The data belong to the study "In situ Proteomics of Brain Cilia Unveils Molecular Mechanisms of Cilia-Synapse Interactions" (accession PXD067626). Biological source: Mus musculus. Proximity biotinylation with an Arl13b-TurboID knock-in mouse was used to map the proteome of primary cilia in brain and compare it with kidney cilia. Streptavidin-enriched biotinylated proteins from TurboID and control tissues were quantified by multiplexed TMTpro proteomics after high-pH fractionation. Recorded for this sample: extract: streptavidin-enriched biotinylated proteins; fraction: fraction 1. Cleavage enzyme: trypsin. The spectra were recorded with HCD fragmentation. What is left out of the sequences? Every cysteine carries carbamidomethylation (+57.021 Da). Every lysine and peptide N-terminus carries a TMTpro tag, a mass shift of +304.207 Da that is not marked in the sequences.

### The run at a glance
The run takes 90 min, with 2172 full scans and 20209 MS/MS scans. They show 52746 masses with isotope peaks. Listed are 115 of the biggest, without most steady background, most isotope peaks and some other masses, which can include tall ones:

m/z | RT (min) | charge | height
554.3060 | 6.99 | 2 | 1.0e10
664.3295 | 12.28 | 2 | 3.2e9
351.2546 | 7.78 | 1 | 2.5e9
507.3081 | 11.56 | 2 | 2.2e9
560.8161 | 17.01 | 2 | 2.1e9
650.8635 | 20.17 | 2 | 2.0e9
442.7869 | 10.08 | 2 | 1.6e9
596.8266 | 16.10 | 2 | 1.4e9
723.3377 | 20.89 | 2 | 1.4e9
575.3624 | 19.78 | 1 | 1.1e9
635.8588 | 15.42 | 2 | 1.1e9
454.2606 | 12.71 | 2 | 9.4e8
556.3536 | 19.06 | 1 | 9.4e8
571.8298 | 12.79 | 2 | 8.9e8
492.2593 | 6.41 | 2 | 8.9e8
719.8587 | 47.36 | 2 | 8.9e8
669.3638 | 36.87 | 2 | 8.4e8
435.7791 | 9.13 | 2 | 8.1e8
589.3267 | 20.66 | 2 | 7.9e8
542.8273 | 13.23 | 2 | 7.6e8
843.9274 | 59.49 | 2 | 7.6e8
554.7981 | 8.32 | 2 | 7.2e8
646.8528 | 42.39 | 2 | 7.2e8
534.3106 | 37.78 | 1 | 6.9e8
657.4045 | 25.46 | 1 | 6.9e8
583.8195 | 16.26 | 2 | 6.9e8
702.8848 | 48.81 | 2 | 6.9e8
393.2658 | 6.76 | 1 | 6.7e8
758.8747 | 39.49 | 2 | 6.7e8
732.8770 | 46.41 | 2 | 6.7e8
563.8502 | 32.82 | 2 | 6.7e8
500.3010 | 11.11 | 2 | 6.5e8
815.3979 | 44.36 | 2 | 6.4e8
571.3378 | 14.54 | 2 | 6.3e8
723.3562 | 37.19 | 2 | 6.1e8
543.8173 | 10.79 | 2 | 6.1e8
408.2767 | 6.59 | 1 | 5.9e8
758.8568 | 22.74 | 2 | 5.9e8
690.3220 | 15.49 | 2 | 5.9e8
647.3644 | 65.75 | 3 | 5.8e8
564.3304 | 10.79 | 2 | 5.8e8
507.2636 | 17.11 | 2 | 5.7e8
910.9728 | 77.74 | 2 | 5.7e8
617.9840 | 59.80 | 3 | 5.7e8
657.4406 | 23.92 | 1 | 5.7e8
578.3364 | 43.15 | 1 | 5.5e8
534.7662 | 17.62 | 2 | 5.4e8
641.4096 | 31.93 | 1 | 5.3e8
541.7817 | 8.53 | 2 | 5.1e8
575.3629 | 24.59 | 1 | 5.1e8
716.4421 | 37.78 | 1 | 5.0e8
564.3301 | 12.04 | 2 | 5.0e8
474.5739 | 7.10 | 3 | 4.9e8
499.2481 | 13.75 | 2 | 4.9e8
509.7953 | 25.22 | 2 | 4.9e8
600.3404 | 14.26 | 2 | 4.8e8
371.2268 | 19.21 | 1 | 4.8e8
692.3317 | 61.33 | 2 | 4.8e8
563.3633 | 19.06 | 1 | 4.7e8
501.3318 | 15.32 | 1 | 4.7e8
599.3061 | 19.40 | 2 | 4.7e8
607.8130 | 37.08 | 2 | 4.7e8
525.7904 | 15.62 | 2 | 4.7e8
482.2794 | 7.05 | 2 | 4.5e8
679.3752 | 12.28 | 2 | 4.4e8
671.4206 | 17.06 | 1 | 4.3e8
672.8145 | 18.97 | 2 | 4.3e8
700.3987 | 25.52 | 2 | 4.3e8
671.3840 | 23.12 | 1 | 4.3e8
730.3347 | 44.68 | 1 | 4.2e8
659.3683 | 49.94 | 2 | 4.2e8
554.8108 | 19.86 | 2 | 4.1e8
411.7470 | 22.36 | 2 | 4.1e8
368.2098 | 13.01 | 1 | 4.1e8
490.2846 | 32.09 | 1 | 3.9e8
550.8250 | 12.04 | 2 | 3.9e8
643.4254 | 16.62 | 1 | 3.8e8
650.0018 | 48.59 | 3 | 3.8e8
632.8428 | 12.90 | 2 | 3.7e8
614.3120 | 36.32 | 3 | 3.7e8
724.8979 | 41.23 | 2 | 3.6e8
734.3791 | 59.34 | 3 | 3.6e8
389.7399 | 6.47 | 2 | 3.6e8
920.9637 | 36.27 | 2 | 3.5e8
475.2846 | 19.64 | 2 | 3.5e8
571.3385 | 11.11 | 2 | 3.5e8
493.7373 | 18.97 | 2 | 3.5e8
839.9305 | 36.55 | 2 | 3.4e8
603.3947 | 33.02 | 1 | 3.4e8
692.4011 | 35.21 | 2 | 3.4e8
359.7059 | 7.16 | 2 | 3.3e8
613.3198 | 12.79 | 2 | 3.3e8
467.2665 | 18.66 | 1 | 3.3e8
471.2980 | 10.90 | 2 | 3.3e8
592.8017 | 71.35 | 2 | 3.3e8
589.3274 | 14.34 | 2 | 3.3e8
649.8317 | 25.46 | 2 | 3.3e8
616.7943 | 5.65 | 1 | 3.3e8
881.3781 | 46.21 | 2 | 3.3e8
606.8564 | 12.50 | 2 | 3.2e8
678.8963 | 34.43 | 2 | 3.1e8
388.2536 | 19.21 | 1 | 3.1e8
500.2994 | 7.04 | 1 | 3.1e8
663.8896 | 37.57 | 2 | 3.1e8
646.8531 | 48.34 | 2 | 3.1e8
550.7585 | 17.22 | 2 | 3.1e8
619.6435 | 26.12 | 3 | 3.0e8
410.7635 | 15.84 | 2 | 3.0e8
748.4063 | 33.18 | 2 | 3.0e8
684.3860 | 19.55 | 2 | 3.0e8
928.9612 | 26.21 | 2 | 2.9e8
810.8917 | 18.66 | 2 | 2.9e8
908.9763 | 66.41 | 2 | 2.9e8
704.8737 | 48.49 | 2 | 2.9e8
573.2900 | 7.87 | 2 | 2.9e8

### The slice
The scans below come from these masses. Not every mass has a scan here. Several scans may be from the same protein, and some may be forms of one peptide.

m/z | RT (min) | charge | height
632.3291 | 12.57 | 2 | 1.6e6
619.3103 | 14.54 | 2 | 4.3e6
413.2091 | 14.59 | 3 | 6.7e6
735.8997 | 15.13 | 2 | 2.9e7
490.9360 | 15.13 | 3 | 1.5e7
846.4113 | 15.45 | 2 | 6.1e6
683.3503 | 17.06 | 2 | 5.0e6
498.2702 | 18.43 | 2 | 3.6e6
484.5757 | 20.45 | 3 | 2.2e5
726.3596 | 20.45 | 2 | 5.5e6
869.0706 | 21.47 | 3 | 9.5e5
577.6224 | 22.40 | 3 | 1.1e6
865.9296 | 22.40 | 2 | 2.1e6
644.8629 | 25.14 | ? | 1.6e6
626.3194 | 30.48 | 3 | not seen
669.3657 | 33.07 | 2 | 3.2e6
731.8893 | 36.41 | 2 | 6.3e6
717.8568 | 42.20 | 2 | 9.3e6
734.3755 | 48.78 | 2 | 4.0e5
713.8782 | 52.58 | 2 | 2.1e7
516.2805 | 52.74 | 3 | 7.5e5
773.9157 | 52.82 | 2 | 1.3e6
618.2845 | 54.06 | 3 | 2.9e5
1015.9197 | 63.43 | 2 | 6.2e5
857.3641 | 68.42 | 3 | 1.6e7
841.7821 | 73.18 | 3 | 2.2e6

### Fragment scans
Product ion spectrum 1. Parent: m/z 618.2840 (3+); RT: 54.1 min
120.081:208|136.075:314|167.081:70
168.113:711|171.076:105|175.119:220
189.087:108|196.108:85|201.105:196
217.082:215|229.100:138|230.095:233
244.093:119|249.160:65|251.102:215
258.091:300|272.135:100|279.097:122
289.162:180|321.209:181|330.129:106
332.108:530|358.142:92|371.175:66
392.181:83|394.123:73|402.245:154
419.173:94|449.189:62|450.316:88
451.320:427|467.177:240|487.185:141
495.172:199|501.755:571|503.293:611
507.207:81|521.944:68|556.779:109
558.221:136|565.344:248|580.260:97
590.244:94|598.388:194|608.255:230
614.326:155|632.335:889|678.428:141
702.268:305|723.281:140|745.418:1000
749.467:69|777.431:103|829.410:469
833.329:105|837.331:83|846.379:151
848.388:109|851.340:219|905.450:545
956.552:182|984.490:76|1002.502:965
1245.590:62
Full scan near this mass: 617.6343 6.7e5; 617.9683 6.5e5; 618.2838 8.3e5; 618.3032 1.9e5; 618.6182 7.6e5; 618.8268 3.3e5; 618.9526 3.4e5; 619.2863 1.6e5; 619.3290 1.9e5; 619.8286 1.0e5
Fragment assignments: nothing assigned
Call: none found

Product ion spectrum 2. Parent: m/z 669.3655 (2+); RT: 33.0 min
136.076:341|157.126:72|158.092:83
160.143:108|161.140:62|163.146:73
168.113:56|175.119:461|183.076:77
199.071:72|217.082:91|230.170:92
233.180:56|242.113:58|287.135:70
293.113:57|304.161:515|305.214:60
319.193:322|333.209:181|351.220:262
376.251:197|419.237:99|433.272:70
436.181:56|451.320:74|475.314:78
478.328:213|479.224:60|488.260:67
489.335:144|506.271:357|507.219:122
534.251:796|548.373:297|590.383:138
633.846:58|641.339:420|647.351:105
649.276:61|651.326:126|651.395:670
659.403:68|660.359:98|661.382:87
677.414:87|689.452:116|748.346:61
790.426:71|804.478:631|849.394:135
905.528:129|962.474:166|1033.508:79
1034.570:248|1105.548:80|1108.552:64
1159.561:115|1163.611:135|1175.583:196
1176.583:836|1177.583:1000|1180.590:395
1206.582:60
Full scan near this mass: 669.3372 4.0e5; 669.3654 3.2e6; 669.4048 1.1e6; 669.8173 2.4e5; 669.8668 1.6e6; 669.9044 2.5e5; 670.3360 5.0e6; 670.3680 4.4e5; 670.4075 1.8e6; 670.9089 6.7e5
Fragment assignments: y1+ (175.119), y2+ (304.161), y4+ (534.251), y5+ (649.276), y6+ (748.346), y7+ (849.394), y8+ (962.474), b1+ (376.251), b2+ (489.335), b3+ (590.383), b4+ (689.452), b5+ (804.478), b6+ (905.528), b7+ (1034.570), b8+ (1163.611), y1-NH3+ (158.092), y2-NH3+ (287.135), prec-H2O++ (660.359), whole tag (305.214)
Call: ALTVDTEER
Confidence: very high
Protein: Eukaryotic translation initiation factor 4 gamma 3 (Eif4g3, Q80XI3)

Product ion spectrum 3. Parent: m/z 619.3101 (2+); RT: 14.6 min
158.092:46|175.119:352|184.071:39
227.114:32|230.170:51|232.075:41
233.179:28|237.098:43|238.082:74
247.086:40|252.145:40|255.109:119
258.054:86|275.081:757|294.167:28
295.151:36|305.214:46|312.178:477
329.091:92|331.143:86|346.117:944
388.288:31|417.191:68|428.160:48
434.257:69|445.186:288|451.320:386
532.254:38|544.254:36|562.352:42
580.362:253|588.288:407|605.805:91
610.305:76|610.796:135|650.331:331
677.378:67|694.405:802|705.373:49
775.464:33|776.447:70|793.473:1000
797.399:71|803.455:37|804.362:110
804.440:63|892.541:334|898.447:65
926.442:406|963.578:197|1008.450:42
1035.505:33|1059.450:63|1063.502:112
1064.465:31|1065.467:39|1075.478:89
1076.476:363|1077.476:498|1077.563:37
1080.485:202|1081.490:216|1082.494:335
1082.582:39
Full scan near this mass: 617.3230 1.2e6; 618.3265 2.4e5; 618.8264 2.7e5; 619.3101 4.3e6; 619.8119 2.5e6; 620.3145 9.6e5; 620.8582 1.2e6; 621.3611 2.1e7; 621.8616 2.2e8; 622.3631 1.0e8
Fragment assignments: y1+ (175.119), y2+ (312.178), y4+ (588.288), y6+ (804.362), b1+ (434.257), b3+ (650.331), b4+ (797.399), b5+ (926.442), b6+ (1063.502), b6++ (532.254), y1-NH3+ (158.092), y2-H2O+ (294.167), y2-NH3+ (295.151), a5+ (898.447), a6+ (1035.505), prec-H2O++ (610.305), prec-NH3++ (610.796), whole tag (305.214)
Call: ETDFEHR
Confidence: high
Protein: ATP-dependent 6-phosphofructokinase, liver type (Pfkl, P12382)

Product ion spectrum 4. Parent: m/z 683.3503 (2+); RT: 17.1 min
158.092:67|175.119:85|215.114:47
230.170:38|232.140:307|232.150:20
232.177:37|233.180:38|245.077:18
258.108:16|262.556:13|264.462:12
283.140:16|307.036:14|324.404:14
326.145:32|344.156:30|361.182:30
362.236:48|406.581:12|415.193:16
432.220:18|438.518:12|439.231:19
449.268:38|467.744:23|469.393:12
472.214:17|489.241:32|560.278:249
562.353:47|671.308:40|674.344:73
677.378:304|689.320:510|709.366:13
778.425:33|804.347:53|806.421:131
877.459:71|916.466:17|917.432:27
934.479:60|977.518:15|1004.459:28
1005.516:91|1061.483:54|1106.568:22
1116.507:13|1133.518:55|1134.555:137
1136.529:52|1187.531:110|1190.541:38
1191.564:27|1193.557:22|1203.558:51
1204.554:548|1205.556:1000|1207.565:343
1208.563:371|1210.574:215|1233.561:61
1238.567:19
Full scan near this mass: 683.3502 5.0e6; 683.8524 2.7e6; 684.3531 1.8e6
Fragment assignments: y1+ (175.119), y2+ (232.140), y3+ (361.182), y4+ (432.220), y5+ (489.241), y6+ (560.278), y7+ (689.320), y8+ (804.347), y9+ (917.432), y10+ (1004.459), b1+ (362.236), b2+ (449.268), b3+ (562.353), b4+ (677.378), b5+ (806.421), b6+ (877.459), b7+ (934.479), b8+ (1005.516), b9+ (1134.555), y1-NH3+ (158.092), y2-NH3+ (215.114), y3-NH3+ (344.156), y4-NH3+ (415.193), y5-NH3+ (472.214), y7-H2O+ (671.308), b7-H2O+ (916.466), a5+ (778.425), a8+ (977.518), a9+ (1106.568), prec-H2O++ (674.344), int. DE (245.077), int. EAG (258.108)
Call: GSLDEAGAEGR
Confidence: very high
Protein: Protein DENND6A (Dennd6a, Q8BH65)

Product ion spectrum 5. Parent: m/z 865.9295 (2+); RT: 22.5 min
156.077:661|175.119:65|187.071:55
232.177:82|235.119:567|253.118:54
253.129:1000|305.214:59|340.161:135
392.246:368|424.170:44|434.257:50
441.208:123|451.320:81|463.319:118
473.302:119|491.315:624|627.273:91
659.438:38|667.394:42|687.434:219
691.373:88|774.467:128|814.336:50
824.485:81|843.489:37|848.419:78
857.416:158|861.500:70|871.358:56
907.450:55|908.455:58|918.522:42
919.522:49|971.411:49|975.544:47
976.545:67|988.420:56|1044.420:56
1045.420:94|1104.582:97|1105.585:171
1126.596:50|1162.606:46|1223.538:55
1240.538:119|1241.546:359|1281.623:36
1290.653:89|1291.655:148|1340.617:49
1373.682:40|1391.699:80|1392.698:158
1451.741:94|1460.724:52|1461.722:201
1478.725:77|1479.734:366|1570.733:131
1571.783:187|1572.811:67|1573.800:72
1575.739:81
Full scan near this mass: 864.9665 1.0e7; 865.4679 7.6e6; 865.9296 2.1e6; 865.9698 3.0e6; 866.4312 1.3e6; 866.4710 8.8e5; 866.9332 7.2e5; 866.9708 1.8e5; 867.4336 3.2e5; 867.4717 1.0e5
Fragment assignments: y1+ (156.077), y2+ (253.129), y3+ (340.161), y4+ (441.208), y6+ (627.273), y11+ (1044.420), y13+ (1240.538), b1+ (392.246), b2+ (491.315), b4+ (687.434), b5+ (774.467), b6+ (861.500), b7+ (918.522), b8+ (975.544), b9+ (1104.582), b11+ (1290.653), b12+ (1391.699), b13+ (1478.725), y2-H2O+ (235.119), b2-H2O+ (473.302), b6-H2O+ (843.489), b12-H2O+ (1373.682), b13-H2O+ (1460.724), a2+ (463.319), a4+ (659.438), prec-NH3++ (857.416), int. GE (187.071), whole tag (305.214), b7+ iso1 (919.522)
Call: SVPVSSGGEGETSPH
Confidence: very high
Protein: E3 ubiquitin-protein ligase HUWE1 (Huwe1, Q7TMY8)

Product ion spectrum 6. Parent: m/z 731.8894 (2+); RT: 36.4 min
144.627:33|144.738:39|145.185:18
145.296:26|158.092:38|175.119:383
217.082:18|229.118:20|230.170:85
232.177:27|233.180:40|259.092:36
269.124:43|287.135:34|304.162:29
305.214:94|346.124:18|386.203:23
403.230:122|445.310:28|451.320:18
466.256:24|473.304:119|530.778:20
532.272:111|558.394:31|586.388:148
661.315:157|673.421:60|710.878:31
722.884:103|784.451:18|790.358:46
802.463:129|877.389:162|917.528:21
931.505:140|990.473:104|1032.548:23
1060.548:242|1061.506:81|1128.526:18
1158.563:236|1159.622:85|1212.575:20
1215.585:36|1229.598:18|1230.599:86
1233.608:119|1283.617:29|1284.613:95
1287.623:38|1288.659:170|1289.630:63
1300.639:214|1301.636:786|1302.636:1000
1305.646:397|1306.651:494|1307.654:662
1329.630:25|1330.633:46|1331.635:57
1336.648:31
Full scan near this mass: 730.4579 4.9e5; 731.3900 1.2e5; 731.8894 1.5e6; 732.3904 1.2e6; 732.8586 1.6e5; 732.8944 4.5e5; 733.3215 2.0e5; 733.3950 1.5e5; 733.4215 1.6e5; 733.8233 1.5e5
Fragment assignments: y1+ (175.119), y2+ (304.162), y3+ (403.230), y4+ (532.272), y5+ (661.315), y6+ (790.358), y7+ (877.389), y8+ (990.473), y9+ (1061.506), b2+ (473.304), b3+ (586.388), b4+ (673.421), b5+ (802.463), b6+ (931.505), b7+ (1060.548), b8+ (1159.622), b9+ (1288.659), y1-NH3+ (158.092), y2-NH3+ (287.135), y3-NH3+ (386.203), b5-H2O+ (784.451), a2+ (445.310), a3+ (558.394), a7+ (1032.548), prec-H2O++ (722.884), int. SEE (346.124), whole tag (305.214)
Call: PALSEEEVER
Confidence: very high
Protein: Eukaryotic translation initiation factor 4 gamma 3 (Eif4g3, Q80XI3)

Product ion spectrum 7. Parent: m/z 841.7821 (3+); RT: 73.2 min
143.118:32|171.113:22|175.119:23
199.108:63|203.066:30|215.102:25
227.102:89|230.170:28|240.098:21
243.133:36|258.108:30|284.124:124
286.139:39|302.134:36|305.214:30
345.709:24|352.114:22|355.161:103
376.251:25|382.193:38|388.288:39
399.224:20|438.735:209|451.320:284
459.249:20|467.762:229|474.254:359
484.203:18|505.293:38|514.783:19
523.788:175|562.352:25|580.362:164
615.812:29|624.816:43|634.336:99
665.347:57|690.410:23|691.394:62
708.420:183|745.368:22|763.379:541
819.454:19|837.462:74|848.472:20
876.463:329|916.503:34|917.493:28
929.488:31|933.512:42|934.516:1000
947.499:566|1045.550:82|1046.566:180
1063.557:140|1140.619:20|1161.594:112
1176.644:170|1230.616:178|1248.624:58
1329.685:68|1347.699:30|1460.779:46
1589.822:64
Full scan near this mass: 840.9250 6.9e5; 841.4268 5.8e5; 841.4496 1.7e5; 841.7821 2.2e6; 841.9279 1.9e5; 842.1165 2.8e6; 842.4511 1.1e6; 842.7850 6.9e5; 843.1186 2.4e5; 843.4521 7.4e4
Fragment assignments: y1+ (451.320), y2+ (580.362), y3+ (708.420), y4+ (837.462), y5+ (934.516), y5++ (467.762), y6+ (1063.557), y7+ (1176.644), b1+ (376.251), b2+ (505.293), b3+ (634.336), b4+ (763.379), b5+ (876.463), b6+ (947.499), b7+ (1046.566), b8+ (1161.594), b9+ (1248.624), b10+ (1347.699), b11+ (1460.779), b12+ (1589.822), y2-H2O+ (562.352), y3-H2O+ (690.410), y3-NH3+ (691.394), y3-H2O++ (345.709), y4-H2O+ (819.454), y5-H2O+ (916.503), y5-NH3+ (917.493), y5-NH3++ (459.249), y6-H2O+ (1045.550), b4-H2O+ (745.368), b6-H2O+ (929.488), b9-H2O+ (1230.616), b10-H2O+ (1329.685), a5+ (848.472), int. AV-CO (143.118), int. AV (171.113), int. EP-CO (199.108), int. DS (203.066), int. VD (215.102), int. EP (227.102), int. EQ-H2O (240.098), int. EL (243.133), int. EQ (258.108), int. VDS-H2O (284.124), int. AVD (286.139), int. VDS (302.134), int. PEQ (355.161), int. LAVD (399.224), int. EPEQ (484.203), whole tag (305.214)
Call: AEEELAVDSVLEPEQEK
Confidence: very high
Protein: Eukaryotic translation initiation factor 4 gamma 3 (Eif4g3, Q80XI3)

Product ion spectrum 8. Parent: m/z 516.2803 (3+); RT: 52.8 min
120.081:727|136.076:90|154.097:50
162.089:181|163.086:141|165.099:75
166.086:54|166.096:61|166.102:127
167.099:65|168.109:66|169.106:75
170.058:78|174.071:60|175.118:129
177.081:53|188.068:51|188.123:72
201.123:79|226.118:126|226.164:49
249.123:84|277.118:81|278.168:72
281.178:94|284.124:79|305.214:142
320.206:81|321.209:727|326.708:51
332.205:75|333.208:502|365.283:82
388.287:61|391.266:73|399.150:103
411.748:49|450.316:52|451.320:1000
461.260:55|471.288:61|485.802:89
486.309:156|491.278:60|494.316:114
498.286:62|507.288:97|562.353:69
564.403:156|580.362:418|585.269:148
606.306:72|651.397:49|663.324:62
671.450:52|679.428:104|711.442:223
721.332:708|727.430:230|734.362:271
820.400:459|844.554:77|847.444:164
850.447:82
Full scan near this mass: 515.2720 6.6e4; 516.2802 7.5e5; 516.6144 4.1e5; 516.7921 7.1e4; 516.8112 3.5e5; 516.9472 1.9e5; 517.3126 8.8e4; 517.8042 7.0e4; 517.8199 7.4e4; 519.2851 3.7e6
Fragment assignments: y1+ (451.320), y1++ (226.164), y2+ (580.362), y3+ (727.430), b2+ (491.278), b3+ (606.306), b4+ (721.332), b5+ (820.400), y2-H2O+ (562.353), Imm-F (120.081), whole tag (305.214)
Call: ADDDVFEK
Confidence: very high
Protein: Eukaryotic translation initiation factor 4 gamma 3 (Eif4g3, Q80XI3)

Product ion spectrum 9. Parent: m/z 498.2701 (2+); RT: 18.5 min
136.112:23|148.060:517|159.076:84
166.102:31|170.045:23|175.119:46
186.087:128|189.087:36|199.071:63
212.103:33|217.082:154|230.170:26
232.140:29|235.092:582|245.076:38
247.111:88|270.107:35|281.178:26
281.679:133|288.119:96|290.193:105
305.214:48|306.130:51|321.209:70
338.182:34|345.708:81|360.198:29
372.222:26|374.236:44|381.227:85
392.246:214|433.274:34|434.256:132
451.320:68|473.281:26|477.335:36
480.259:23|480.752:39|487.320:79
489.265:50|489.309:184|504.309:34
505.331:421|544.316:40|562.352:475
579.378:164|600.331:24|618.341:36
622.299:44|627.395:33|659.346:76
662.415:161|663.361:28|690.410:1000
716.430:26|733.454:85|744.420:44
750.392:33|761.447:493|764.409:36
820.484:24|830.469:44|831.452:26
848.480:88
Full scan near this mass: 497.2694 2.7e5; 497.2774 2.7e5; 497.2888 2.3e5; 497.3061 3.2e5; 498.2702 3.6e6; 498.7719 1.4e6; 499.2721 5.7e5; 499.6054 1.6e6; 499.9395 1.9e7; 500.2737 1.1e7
Fragment assignments: y1+ (148.060), y2+ (235.092), y3+ (306.130), b1+ (392.246), b2+ (505.331), b3+ (562.352), b4+ (690.410), b5+ (761.447), b6+ (848.480), y2-H2O+ (217.082), y3-H2O+ (288.119), b2-H2O+ (487.320), b5-NH3+ (744.420), b6-H2O+ (830.469), b6-NH3+ (831.452), a2+ (477.335), a4+ (662.415), a5+ (733.454), a6+ (820.484), prec-H2O++ (489.265), int. AS (159.076), int. GQ (186.087), whole tag (305.214)
Call: SLGQASE
Confidence: very high
Protein: NADH dehydrogenase [ubiquinone] 1 alpha subcomplex assembly factor 3 (Ndufaf3, Q9JKL4)

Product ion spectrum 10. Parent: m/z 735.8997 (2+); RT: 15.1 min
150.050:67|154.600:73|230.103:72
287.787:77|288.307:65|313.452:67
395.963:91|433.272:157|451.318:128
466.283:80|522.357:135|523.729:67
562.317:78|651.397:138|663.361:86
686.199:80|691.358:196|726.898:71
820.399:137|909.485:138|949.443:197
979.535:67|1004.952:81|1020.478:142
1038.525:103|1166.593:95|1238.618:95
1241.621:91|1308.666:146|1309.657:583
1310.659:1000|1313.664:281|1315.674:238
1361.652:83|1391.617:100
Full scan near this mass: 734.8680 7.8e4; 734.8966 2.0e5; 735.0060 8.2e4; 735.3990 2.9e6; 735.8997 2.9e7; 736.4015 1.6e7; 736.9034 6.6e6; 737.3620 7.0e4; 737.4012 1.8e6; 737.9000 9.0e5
Fragment assignments: y1+ (451.318), y2+ (522.357), y3+ (651.397), y5+ (909.485), y6+ (1038.525), b1+ (433.272), b2+ (562.317), b3+ (691.358), b4+ (820.399), b5+ (949.443), b6+ (1020.478), a3+ (663.361), prec-H2O++ (726.898)
Call: QEEEEAK
Confidence: very high
Protein: E3 ubiquitin-protein ligase HUWE1 (Huwe1, Q7TMY8) (or a close relative)

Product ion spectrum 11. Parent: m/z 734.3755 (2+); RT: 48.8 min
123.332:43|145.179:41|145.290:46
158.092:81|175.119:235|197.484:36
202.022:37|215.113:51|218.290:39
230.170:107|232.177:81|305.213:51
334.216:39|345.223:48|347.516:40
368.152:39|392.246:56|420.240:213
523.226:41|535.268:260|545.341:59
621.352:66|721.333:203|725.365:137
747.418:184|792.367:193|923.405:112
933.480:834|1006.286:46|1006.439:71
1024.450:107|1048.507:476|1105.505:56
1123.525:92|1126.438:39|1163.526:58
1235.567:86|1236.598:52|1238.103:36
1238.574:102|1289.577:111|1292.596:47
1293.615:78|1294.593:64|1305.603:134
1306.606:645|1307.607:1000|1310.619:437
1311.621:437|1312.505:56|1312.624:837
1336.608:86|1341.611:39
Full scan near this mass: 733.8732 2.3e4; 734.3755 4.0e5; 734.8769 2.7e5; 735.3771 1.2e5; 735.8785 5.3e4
Fragment assignments: y1+ (175.119), y3+ (345.223), y5+ (545.341), y7+ (747.418), y9+ (933.480), y10+ (1048.507), b1+ (420.240), b2+ (535.268), b4+ (721.333), b5+ (792.367), b6+ (923.405), b7+ (1024.450), b8+ (1123.525), b9+ (1236.598), y1-NH3+ (158.092), y2-NH3+ (215.113), b7-H2O+ (1006.439), b8-H2O+ (1105.505), a1+ (392.246), prec-H2O++ (725.365), whole tag (305.213)
Call: DDGEAMTVLGR
Confidence: very high
Protein: TBC1 domain family member 9 (Tbc1d9, Q3UYK3)

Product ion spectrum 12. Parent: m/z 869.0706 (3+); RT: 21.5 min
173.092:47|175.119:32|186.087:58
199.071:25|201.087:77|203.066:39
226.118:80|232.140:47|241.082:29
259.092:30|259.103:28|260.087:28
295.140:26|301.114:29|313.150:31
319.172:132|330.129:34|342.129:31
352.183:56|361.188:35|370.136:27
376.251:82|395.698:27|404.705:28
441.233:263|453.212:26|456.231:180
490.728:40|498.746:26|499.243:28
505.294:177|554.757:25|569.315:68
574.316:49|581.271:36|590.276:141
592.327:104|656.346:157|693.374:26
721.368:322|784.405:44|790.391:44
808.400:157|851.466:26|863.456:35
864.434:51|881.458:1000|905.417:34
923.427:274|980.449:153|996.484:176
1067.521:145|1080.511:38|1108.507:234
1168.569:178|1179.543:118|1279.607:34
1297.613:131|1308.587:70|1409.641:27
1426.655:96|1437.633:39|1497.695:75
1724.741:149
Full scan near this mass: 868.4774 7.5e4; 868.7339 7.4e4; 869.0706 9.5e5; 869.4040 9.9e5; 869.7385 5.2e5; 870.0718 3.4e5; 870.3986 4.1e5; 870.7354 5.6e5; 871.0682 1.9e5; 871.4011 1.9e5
Fragment assignments: y1+ (175.119), y2+ (232.140), y3+ (319.172), y4+ (456.231), y5+ (569.315), y6+ (656.346), y7+ (784.405), y8+ (881.458), y8++ (441.233), y9+ (996.484), y9++ (498.746), y10+ (1067.521), y11+ (1168.569), y12+ (1297.613), y13+ (1426.655), y14+ (1497.695), b1+ (376.251), b2+ (505.294), b3+ (592.327), b4+ (721.368), b5+ (808.400), b6+ (923.427), b7+ (980.449), b8+ (1108.507), b9+ (1179.543), b10+ (1308.587), b11+ (1437.633), b14+ (1724.741), y8-NH3+ (864.434), y12-H2O+ (1279.607), b3-H2O+ (574.316), b5-H2O+ (790.391), b6-H2O+ (905.417), a4+ (693.374), a8+ (1080.511), a11+ (1409.641), int. TA (173.092), int. GQ (186.087), int. AE (201.087), int. SD (203.066), int. PQ (226.118), int. EE-H2O (241.082), int. EE (259.092), int. SDG (260.087), int. PQS-H2O (295.140), int. DGQ (301.114), int. PQS (313.150), int. AEE (330.129), y9++ iso1 (499.243)
Call: AESESDGQAEETADPQSLHSGR
Confidence: very high
Protein: Eukaryotic translation initiation factor 4 gamma 3 (Eif4g3, Q80XI3)

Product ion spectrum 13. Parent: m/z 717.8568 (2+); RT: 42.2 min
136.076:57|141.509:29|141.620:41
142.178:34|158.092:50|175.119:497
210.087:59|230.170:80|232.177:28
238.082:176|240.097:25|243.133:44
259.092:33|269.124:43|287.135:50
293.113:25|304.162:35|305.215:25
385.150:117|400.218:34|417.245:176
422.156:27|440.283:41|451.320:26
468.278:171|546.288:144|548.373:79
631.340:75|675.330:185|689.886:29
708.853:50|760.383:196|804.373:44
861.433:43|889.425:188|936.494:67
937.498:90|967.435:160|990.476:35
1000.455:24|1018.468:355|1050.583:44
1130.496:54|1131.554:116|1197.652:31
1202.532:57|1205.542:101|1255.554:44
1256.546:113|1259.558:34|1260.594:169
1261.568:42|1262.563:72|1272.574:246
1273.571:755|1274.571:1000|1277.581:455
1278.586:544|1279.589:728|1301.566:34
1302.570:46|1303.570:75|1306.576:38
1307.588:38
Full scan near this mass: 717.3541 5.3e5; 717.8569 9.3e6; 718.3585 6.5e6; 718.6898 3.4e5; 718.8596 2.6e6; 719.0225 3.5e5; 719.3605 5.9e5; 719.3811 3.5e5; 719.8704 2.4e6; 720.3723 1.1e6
Fragment assignments: y1+ (175.119), y2+ (304.162), y3+ (417.245), y4+ (546.288), y5+ (675.330), y6+ (804.373), y7+ (967.435), b1+ (468.278), b2+ (631.340), b3+ (760.383), b4+ (889.425), b5+ (1018.468), b6+ (1131.554), b7+ (1260.594), y1-NH3+ (158.092), y2-NH3+ (287.135), y3-NH3+ (400.218), b5-H2O+ (1000.455), a1+ (440.283), a4+ (861.433), a5+ (990.476), prec-H2O++ (708.853), int. YEE (422.156), Imm-Y (136.076), whole tag (305.215)
Call: YYEEELER
Confidence: very high
Protein: Oligophrenin-1 (Ophn1, Q99J31)

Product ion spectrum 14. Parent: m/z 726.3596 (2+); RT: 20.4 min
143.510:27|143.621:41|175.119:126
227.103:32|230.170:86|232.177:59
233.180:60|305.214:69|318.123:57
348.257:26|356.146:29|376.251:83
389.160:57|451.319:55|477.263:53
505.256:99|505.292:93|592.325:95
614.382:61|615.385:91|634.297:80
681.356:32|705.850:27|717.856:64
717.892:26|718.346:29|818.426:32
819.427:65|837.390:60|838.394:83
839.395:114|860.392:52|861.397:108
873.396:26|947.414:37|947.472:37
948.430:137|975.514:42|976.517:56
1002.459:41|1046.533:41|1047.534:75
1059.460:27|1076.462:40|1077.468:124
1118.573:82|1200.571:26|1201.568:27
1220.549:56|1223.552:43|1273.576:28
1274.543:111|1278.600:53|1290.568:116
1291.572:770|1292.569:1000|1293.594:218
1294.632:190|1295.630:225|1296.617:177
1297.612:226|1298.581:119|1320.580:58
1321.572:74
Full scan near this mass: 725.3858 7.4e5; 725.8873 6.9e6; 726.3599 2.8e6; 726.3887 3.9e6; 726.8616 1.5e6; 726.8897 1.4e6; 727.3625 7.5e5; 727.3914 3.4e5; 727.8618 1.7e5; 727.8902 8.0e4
Fragment assignments: y1+ (175.119), y4+ (505.256), y5+ (634.297), y7+ (860.392), y8+ (947.414), y9+ (1076.462), b1+ (376.251), b2+ (505.292), b3+ (592.325), b5+ (818.426), b6+ (947.472), b7+ (1046.533), y2-NH3+ (318.123), y3-NH3+ (389.160), a1+ (348.257), prec-NH3++ (717.856), whole tag (305.214)
Call: AESPEEVACR
Confidence: very high
Protein: E3 ubiquitin-protein ligase HUWE1 (Huwe1, Q7TMY8)

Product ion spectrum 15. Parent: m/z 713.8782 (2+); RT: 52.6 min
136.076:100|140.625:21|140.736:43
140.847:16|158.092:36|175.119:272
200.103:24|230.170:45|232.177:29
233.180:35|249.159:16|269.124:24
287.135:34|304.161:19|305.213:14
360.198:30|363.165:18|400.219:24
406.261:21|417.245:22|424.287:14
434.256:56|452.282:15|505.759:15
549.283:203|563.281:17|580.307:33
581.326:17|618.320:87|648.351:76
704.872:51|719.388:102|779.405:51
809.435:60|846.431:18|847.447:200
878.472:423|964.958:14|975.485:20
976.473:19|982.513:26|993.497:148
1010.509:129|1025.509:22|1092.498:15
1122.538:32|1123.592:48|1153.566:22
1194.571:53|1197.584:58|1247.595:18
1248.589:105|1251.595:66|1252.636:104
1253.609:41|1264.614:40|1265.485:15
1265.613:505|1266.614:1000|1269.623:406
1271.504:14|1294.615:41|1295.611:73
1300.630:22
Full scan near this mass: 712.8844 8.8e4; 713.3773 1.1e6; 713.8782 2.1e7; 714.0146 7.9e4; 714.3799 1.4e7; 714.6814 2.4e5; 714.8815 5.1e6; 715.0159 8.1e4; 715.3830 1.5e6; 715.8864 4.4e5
Fragment assignments: y1+ (175.119), y2+ (304.161), y3+ (417.245), y4+ (580.307), y6+ (779.405), y7+ (878.472), y8+ (993.497), b1+ (434.256), b2+ (549.283), b3+ (648.351), b4+ (719.388), b5+ (847.447), b6+ (1010.509), b7+ (1123.592), b8+ (1252.636), y1-NH3+ (158.092), y2-NH3+ (287.135), y3-NH3+ (400.219), y4-NH3+ (563.281), y8-H2O+ (975.485), y8-NH3+ (976.473), a1+ (406.261), a6+ (982.513), prec-H2O++ (704.872), int. AQ (200.103), int. AQY (363.165), Imm-Y (136.076), whole tag (305.213)
Call: EDVAQYIER
Confidence: very high
Protein: Alanine aminotransferase 1 (Gpt, Q8QZR5)

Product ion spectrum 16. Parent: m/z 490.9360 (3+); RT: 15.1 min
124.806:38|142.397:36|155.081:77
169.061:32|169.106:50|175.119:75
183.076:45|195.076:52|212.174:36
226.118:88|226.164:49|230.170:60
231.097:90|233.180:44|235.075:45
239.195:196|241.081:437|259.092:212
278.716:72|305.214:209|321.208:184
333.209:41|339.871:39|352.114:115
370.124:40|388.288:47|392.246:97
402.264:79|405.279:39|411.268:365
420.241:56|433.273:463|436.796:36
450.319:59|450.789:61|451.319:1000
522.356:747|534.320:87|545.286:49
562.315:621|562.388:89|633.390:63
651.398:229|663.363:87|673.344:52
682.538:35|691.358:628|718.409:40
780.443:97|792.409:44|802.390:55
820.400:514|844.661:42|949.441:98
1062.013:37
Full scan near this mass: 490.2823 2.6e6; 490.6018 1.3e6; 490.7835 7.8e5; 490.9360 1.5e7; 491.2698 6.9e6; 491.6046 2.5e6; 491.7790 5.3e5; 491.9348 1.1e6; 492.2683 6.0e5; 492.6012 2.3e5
The same neutral mass as scan 10, at another charge and at about the same time. The peaks in common include scan 10's b1+, b2+, b3+, b4+, b5+, y1+, y2+ and y3+.
Fragment assignments: y1+ (451.319), y1++ (226.164), y2+ (522.356), y3+ (651.398), y4+ (780.443), b1+ (433.273), b2+ (562.315), b3+ (691.358), b4+ (820.400), b5+ (949.441), y3-H2O+ (633.390), b2-NH3+ (545.286), b3-H2O+ (673.344), b4-H2O+ (802.390), a1+ (405.279), a2+ (534.320), a3+ (663.363), a4+ (792.409), int. EE-CO (231.097), int. EE-H2O (241.081), int. EE (259.092), whole tag (305.214)
Call: QEEEEAK
Confidence: very high
Protein: E3 ubiquitin-protein ligase HUWE1 (Huwe1, Q7TMY8) (or a close relative)

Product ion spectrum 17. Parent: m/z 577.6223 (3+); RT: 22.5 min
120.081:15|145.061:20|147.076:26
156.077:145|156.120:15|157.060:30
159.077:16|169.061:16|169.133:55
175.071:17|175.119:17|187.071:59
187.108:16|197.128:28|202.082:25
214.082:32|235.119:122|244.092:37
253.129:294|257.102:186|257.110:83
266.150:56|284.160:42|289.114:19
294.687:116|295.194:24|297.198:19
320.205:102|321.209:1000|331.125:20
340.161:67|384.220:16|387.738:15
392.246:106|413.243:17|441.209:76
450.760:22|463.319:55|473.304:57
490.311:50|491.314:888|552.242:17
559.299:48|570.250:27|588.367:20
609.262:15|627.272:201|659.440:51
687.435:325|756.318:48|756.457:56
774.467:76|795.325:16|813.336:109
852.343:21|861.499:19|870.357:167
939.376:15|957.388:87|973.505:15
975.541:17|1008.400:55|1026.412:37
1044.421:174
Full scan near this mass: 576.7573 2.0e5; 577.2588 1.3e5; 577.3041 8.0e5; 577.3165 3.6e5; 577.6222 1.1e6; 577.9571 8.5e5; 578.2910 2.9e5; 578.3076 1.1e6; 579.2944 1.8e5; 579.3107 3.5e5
The same neutral mass as scan 5, in a different charge state and at about the same time. Recurring here: scan 5's b6+, b8+, y1+, y2+, y3+, y4+, y6+ and y11+.
Fragment assignments: y1+ (156.077), y2+ (253.129), y3+ (340.161), y4+ (441.209), y5+ (570.250), y6+ (627.272), y7+ (756.318), y8+ (813.336), y9+ (870.357), y10+ (957.388), y11+ (1044.421), b1+ (392.246), b2+ (491.314), b3+ (588.367), b4+ (687.435), b5+ (774.467), b6+ (861.499), b8+ (975.541), y2-H2O+ (235.119), y5-H2O+ (552.242), y6-H2O+ (609.262), y8-H2O+ (795.325), y9-H2O+ (852.343), y10-H2O+ (939.376), y11-H2O+ (1026.412), b2-H2O+ (473.304), b5-H2O+ (756.457), a2+ (463.319), a4+ (659.440), int. SG (145.061), int. SS-CO (147.076), int. SS-H2O (157.060), int. GE-CO (159.077), int. GE-H2O (169.061), int. VP-CO (169.133), int. SS (175.071), int. GE (187.071), int. VS (187.108), int. VP (197.128), int. SGG (202.082), int. GGE (244.092), int. PVS-H2O (266.150), int. PVS (284.160), int. SSGG (289.114), int. SGGE (331.125)
Call: SVPVSSGGEGETSPH
Confidence: very high
Protein: E3 ubiquitin-protein ligase HUWE1 (Huwe1, Q7TMY8)

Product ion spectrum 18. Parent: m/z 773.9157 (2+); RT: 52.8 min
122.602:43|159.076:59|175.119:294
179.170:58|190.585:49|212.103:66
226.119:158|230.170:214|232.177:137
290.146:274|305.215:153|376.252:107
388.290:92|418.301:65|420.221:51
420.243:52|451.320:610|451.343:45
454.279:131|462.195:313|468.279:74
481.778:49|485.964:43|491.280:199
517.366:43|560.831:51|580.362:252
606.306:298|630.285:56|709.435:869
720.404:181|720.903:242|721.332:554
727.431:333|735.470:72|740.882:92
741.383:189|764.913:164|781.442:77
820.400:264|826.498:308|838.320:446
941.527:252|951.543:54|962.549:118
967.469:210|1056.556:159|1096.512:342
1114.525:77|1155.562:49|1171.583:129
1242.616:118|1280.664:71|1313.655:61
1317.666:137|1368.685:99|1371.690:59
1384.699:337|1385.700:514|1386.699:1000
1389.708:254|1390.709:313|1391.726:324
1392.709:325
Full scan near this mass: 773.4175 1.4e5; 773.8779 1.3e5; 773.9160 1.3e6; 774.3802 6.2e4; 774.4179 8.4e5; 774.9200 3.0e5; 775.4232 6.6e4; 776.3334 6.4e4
The same neutral mass as scan 8, in a different charge state and at about the same time. Shared peaks include that scan's b2+, b3+, b4+, b5+, y1+, y2+ and y3+.
Fragment assignments: y1+ (451.320), y2+ (580.362), y3+ (727.431), y4+ (826.498), y5+ (941.527), y6+ (1056.556), y7+ (1171.583), b1+ (376.252), b2+ (491.280), b3+ (606.306), b4+ (721.332), b5+ (820.400), b6+ (967.469), b7+ (1096.512), prec-H2O++ (764.913), whole tag (305.215)
Call: ADDDVFEK
Confidence: very high
Protein: Eukaryotic translation initiation factor 4 gamma 3 (Eif4g3, Q80XI3)

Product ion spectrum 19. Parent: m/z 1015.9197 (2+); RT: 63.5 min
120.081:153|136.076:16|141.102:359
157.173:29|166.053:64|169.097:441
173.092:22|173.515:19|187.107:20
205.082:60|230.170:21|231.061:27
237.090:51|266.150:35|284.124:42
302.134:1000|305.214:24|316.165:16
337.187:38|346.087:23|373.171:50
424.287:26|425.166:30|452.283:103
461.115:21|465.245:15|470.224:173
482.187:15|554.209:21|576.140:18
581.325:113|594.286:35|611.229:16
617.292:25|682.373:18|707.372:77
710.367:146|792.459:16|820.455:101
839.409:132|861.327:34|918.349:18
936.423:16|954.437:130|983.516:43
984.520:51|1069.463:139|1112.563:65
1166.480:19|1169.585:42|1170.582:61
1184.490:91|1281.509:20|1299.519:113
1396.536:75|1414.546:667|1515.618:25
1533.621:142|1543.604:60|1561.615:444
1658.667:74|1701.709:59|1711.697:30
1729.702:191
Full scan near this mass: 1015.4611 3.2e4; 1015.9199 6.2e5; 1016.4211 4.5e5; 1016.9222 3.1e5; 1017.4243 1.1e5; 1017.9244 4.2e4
Fragment assignments: y2+ (205.082), y3+ (302.134), y4+ (373.171), y5+ (470.224), y6+ (617.292), b1+ (452.283), b2+ (581.325), b3+ (710.367), b4+ (839.409), b5+ (954.437), b6+ (1069.463), b7+ (1184.490), b8+ (1299.519), b9+ (1414.546), b10+ (1561.615), b11+ (1658.667), b12+ (1729.702), y3-H2O+ (284.124), b5-H2O+ (936.423), b7-H2O+ (1166.480), b8-H2O+ (1281.509), b9-H2O+ (1396.536), b10-H2O+ (1543.604), b12-H2O+ (1711.697), a1+ (424.287), a3+ (682.373), a10+ (1533.621), a12+ (1701.709), int. PA-CO (141.102), int. PA (169.097), int. DD (231.061), int. PAP (266.150), int. FPA (316.165), int. PAPA (337.187), int. DDD (346.087), int. DDDD (461.115), Imm-F (120.081), whole tag (305.214)
Call: FEEEDDDDDFPAPAD
Confidence: very high
Protein: Synaptic vesicle glycoprotein 2A (Sv2a, Q9JIS5)

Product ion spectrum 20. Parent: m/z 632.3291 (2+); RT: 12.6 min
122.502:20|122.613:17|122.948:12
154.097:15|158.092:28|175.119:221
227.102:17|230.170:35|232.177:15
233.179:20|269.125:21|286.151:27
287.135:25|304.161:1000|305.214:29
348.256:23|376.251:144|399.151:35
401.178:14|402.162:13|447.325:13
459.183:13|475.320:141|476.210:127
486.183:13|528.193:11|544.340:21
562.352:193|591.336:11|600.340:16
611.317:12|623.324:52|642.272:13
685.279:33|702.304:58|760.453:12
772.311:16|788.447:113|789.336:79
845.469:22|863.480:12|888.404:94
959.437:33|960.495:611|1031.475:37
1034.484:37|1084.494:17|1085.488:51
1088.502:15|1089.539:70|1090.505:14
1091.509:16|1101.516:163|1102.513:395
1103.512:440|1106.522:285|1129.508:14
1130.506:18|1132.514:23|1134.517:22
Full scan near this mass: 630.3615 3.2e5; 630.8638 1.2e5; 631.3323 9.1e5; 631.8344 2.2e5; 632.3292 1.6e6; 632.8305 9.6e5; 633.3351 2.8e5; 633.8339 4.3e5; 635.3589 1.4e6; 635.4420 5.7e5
Fragment assignments: y1+ (175.119), y2+ (304.161), y4+ (476.210), y6+ (702.304), y7+ (789.336), y8+ (888.404), b1+ (376.251), b2+ (475.320), b3+ (562.352), b5+ (788.447), b6+ (845.469), b7+ (960.495), b8+ (1089.539), y1-NH3+ (158.092), y2-H2O+ (286.151), y2-NH3+ (287.135), y3-H2O+ (401.178), y3-NH3+ (402.162), y4-NH3+ (459.183), y6-NH3+ (685.279), y7-NH3+ (772.311), b3-H2O+ (544.340), a1+ (348.256), a2+ (447.325), a5+ (760.453), prec-H2O++ (623.324), int. PE (227.102), int. PEGD (399.151), int. PEGDE (528.193), whole tag (305.214)
Call: AVSPEGDER
Confidence: very high
Protein: Rho GTPase-activating protein 32 (Arhgap32, Q811P8)

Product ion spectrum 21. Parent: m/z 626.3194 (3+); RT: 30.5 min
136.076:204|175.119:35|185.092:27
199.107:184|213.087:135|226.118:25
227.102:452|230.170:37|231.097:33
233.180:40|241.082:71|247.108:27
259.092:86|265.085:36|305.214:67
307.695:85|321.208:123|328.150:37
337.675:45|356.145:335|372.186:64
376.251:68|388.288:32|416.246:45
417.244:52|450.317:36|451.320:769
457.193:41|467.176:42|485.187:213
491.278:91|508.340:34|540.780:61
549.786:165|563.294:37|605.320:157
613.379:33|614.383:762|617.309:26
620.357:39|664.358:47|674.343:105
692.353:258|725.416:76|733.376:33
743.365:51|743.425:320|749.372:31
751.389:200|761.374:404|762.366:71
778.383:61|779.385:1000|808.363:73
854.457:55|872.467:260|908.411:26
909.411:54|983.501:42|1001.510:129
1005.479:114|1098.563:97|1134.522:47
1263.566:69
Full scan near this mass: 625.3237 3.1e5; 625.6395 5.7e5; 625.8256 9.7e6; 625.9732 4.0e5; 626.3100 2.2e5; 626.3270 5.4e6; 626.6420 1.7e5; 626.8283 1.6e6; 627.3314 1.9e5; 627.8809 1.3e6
Fragment assignments: y1+ (451.320), y2+ (614.383), y2++ (307.695), y3+ (743.425), y4+ (872.467), y5+ (1001.510), y6+ (1098.563), y6++ (549.786), b1+ (376.251), b2+ (491.278), b3+ (605.320), b4+ (692.353), b5+ (779.385), b7+ (1005.479), b8+ (1134.522), b9+ (1263.566), y3-H2O+ (725.416), y4-H2O+ (854.457), y5-H2O+ (983.501), y6-H2O++ (540.780), b4-H2O+ (674.343), b5-H2O+ (761.374), a4+ (664.358), a5+ (751.389), int. SP (185.092), int. PE-CO (199.107), int. PE (227.102), int. EE-CO (231.097), int. EE-H2O (241.082), int. EE (259.092), int. PEE (356.145), int. PEEE (485.187), Imm-Y (136.076), whole tag (305.214)
Call: ADNSSPEEEYK
Confidence: very high
Protein: Nck-associated protein 1-like (Nckap1l, Q8K1X4)

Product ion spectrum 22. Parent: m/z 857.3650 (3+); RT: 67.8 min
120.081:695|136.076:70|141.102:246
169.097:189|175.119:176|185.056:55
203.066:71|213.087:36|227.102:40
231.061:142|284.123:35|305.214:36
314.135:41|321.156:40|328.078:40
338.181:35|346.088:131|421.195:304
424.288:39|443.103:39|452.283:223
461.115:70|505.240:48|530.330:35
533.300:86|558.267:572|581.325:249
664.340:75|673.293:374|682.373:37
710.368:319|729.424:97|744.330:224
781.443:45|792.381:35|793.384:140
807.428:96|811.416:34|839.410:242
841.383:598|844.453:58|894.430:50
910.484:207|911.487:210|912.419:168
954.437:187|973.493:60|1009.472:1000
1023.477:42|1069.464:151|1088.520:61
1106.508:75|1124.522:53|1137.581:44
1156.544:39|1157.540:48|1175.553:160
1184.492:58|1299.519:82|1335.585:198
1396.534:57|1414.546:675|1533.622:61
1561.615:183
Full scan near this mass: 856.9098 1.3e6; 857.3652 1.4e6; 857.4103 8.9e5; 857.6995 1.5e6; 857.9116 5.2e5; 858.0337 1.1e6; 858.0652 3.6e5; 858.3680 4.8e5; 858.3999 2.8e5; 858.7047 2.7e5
Relative to scan 19, this peptide measures about 539.25 Da heavier. Shared peaks include that scan's b3+, b4+, b5+, b6+, b7+, b8+, b9+ and b10+. Moved by the same mass: that scan's y2+ to 744.330 (y6+ here), y3+ to 841.383 (y7+ here), y4+ to 912.419 (y8+ here), y5+ to 1009.472 (y9+ here), y6+ to 1156.544 (y10+ here).
Fragment assignments: y1+ (175.119), y2+ (338.181), y4+ (558.267), y5+ (673.293), y6+ (744.330), y7+ (841.383), y7++ (421.195), y8+ (912.419), y9+ (1009.472), y9++ (505.240), y10+ (1156.544), b1+ (452.283), b2+ (581.325), b3+ (710.368), b4+ (839.410), b5+ (954.437), b6+ (1069.464), b7+ (1184.492), b8+ (1299.519), b9+ (1414.546), b10+ (1561.615), y2-NH3+ (321.156), b9-H2O+ (1396.534), a1+ (424.288), a3+ (682.373), a4+ (811.416), a10+ (1533.622), int. PA-CO (141.102), int. PA (169.097), int. DD-CO (203.066), int. DD (231.061), int. PAD (284.123), int. DDD (346.088), int. DDDD (461.115), Imm-F (120.081), Imm-Y (136.076), whole tag (305.214), y10+ iso1 (1157.540)
Call: FEEEDDDDDFPAPADGYYR
Confidence: very high
Protein: Synaptic vesicle glycoprotein 2A (Sv2a, Q9JIS5)

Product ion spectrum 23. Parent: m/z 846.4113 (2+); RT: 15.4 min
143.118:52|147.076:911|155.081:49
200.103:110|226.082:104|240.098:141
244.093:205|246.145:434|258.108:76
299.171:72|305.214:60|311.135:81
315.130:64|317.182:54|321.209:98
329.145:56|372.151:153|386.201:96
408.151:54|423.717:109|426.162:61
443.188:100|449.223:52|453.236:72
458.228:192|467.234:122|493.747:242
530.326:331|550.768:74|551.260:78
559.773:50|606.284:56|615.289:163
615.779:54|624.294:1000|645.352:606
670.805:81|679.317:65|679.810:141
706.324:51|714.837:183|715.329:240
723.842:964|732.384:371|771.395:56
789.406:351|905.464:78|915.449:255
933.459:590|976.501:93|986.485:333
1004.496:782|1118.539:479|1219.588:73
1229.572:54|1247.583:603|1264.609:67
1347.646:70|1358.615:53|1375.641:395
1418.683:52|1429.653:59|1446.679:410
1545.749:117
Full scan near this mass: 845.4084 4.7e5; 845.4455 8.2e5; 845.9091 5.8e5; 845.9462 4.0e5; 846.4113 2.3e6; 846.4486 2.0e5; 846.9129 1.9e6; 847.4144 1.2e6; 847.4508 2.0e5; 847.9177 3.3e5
Fragment assignments: y1+ (147.076), y2+ (246.145), y3+ (317.182), b2+ (530.326), b3+ (645.352), b4+ (732.384), b5+ (789.406), b7+ (933.459), b8+ (1004.496), b9+ (1118.539), b10+ (1247.583), b11+ (1375.641), b12+ (1446.679), b13+ (1545.749), y3-H2O+ (299.171), b5-H2O+ (771.395), b7-H2O+ (915.449), b8-H2O+ (986.485), b10-H2O+ (1229.572), b11-NH3+ (1358.615), b12-NH3+ (1429.653), a7+ (905.464), a8+ (976.501), a10+ (1219.588), a11+ (1347.646), a12+ (1418.683), int. QA (200.103), int. EQ-H2O (240.098), int. QD (244.093), int. EQ (258.108), int. EQA-H2O (311.135), int. ANE (315.130), int. EQA (329.145), int. NEQ (372.151), int. ANEQ (443.188), whole tag (305.214)
Call: PQDSGGSANEQAVQ
Confidence: very high
Protein: Elongin-B (Elob, P62869)

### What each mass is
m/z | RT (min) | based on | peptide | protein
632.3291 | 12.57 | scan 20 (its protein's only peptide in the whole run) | AVSPEGDER | Arhgap32 (rests on one peptide)
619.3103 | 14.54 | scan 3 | ETDFEHR | Pfkl
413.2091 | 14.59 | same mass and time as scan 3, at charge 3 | ETDFEHR | Pfkl
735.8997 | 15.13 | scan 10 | QEEEEAK | Huwe1 (or a close relative)
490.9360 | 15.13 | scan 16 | QEEEEAK | Huwe1 (or a close relative)
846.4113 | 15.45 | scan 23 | PQDSGGSANEQAVQ | Elob
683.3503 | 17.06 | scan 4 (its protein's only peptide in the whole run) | GSLDEAGAEGR | Dennd6a (rests on one peptide)
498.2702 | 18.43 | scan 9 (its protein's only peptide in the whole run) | SLGQASE | Ndufaf3 (rests on one peptide)
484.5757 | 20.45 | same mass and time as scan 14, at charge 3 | AESPEEVACR | Huwe1
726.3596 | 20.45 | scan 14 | AESPEEVACR | Huwe1
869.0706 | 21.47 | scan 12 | AESESDGQAEETADPQSLHSGR | Eif4g3
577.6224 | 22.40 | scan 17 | SVPVSSGGEGETSPH | Huwe1
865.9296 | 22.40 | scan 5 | SVPVSSGGEGETSPH | Huwe1
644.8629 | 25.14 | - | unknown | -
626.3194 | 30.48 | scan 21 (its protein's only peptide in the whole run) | ADNSSPEEEYK | Nckap1l (rests on one peptide)
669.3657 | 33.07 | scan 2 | ALTVDTEER | Eif4g3
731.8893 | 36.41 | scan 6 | PALSEEEVER | Eif4g3
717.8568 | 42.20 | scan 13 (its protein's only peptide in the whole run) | YYEEELER | Ophn1 (rests on one peptide)
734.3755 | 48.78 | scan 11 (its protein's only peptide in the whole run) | DDGEAMTVLGR | Tbc1d9 (rests on one peptide)
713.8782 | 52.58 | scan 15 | EDVAQYIER | Gpt
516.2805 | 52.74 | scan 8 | ADDDVFEK | Eif4g3
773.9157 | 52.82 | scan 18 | ADDDVFEK | Eif4g3
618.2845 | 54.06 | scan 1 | unknown | -
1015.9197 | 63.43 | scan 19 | FEEEDDDDDFPAPAD | Sv2a
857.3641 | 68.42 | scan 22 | FEEEDDDDDFPAPADGYYR | Sv2a
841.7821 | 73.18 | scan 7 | AEEELAVDSVLEPEQEK | Eif4g3

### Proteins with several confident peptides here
- Scans 2, 6, 7, 8, 12 and 18: 5 peptides of Eukaryotic translation initiation factor 4 gamma 3 (Eif4g3, Q80XI3). These scans cover residues 468-489, 526-542, 774-782, 845-852 and 1209-1218 of its 1579 residues.
- Scans 5, 10, 14, 16 and 17: 3 peptides of E3 ubiquitin-protein ligase HUWE1 (Huwe1, Q7TMY8). These scans cover residues 1393-1402, 1414-1420 and 3411-3425 of its 4377 residues. 1 of the peptides could also come from a close relative.
- Scans 19 and 22: 2 peptides of Synaptic vesicle glycoprotein 2A (Sv2a, Q9JIS5). These scans cover residues 49-67 of its 742 residues.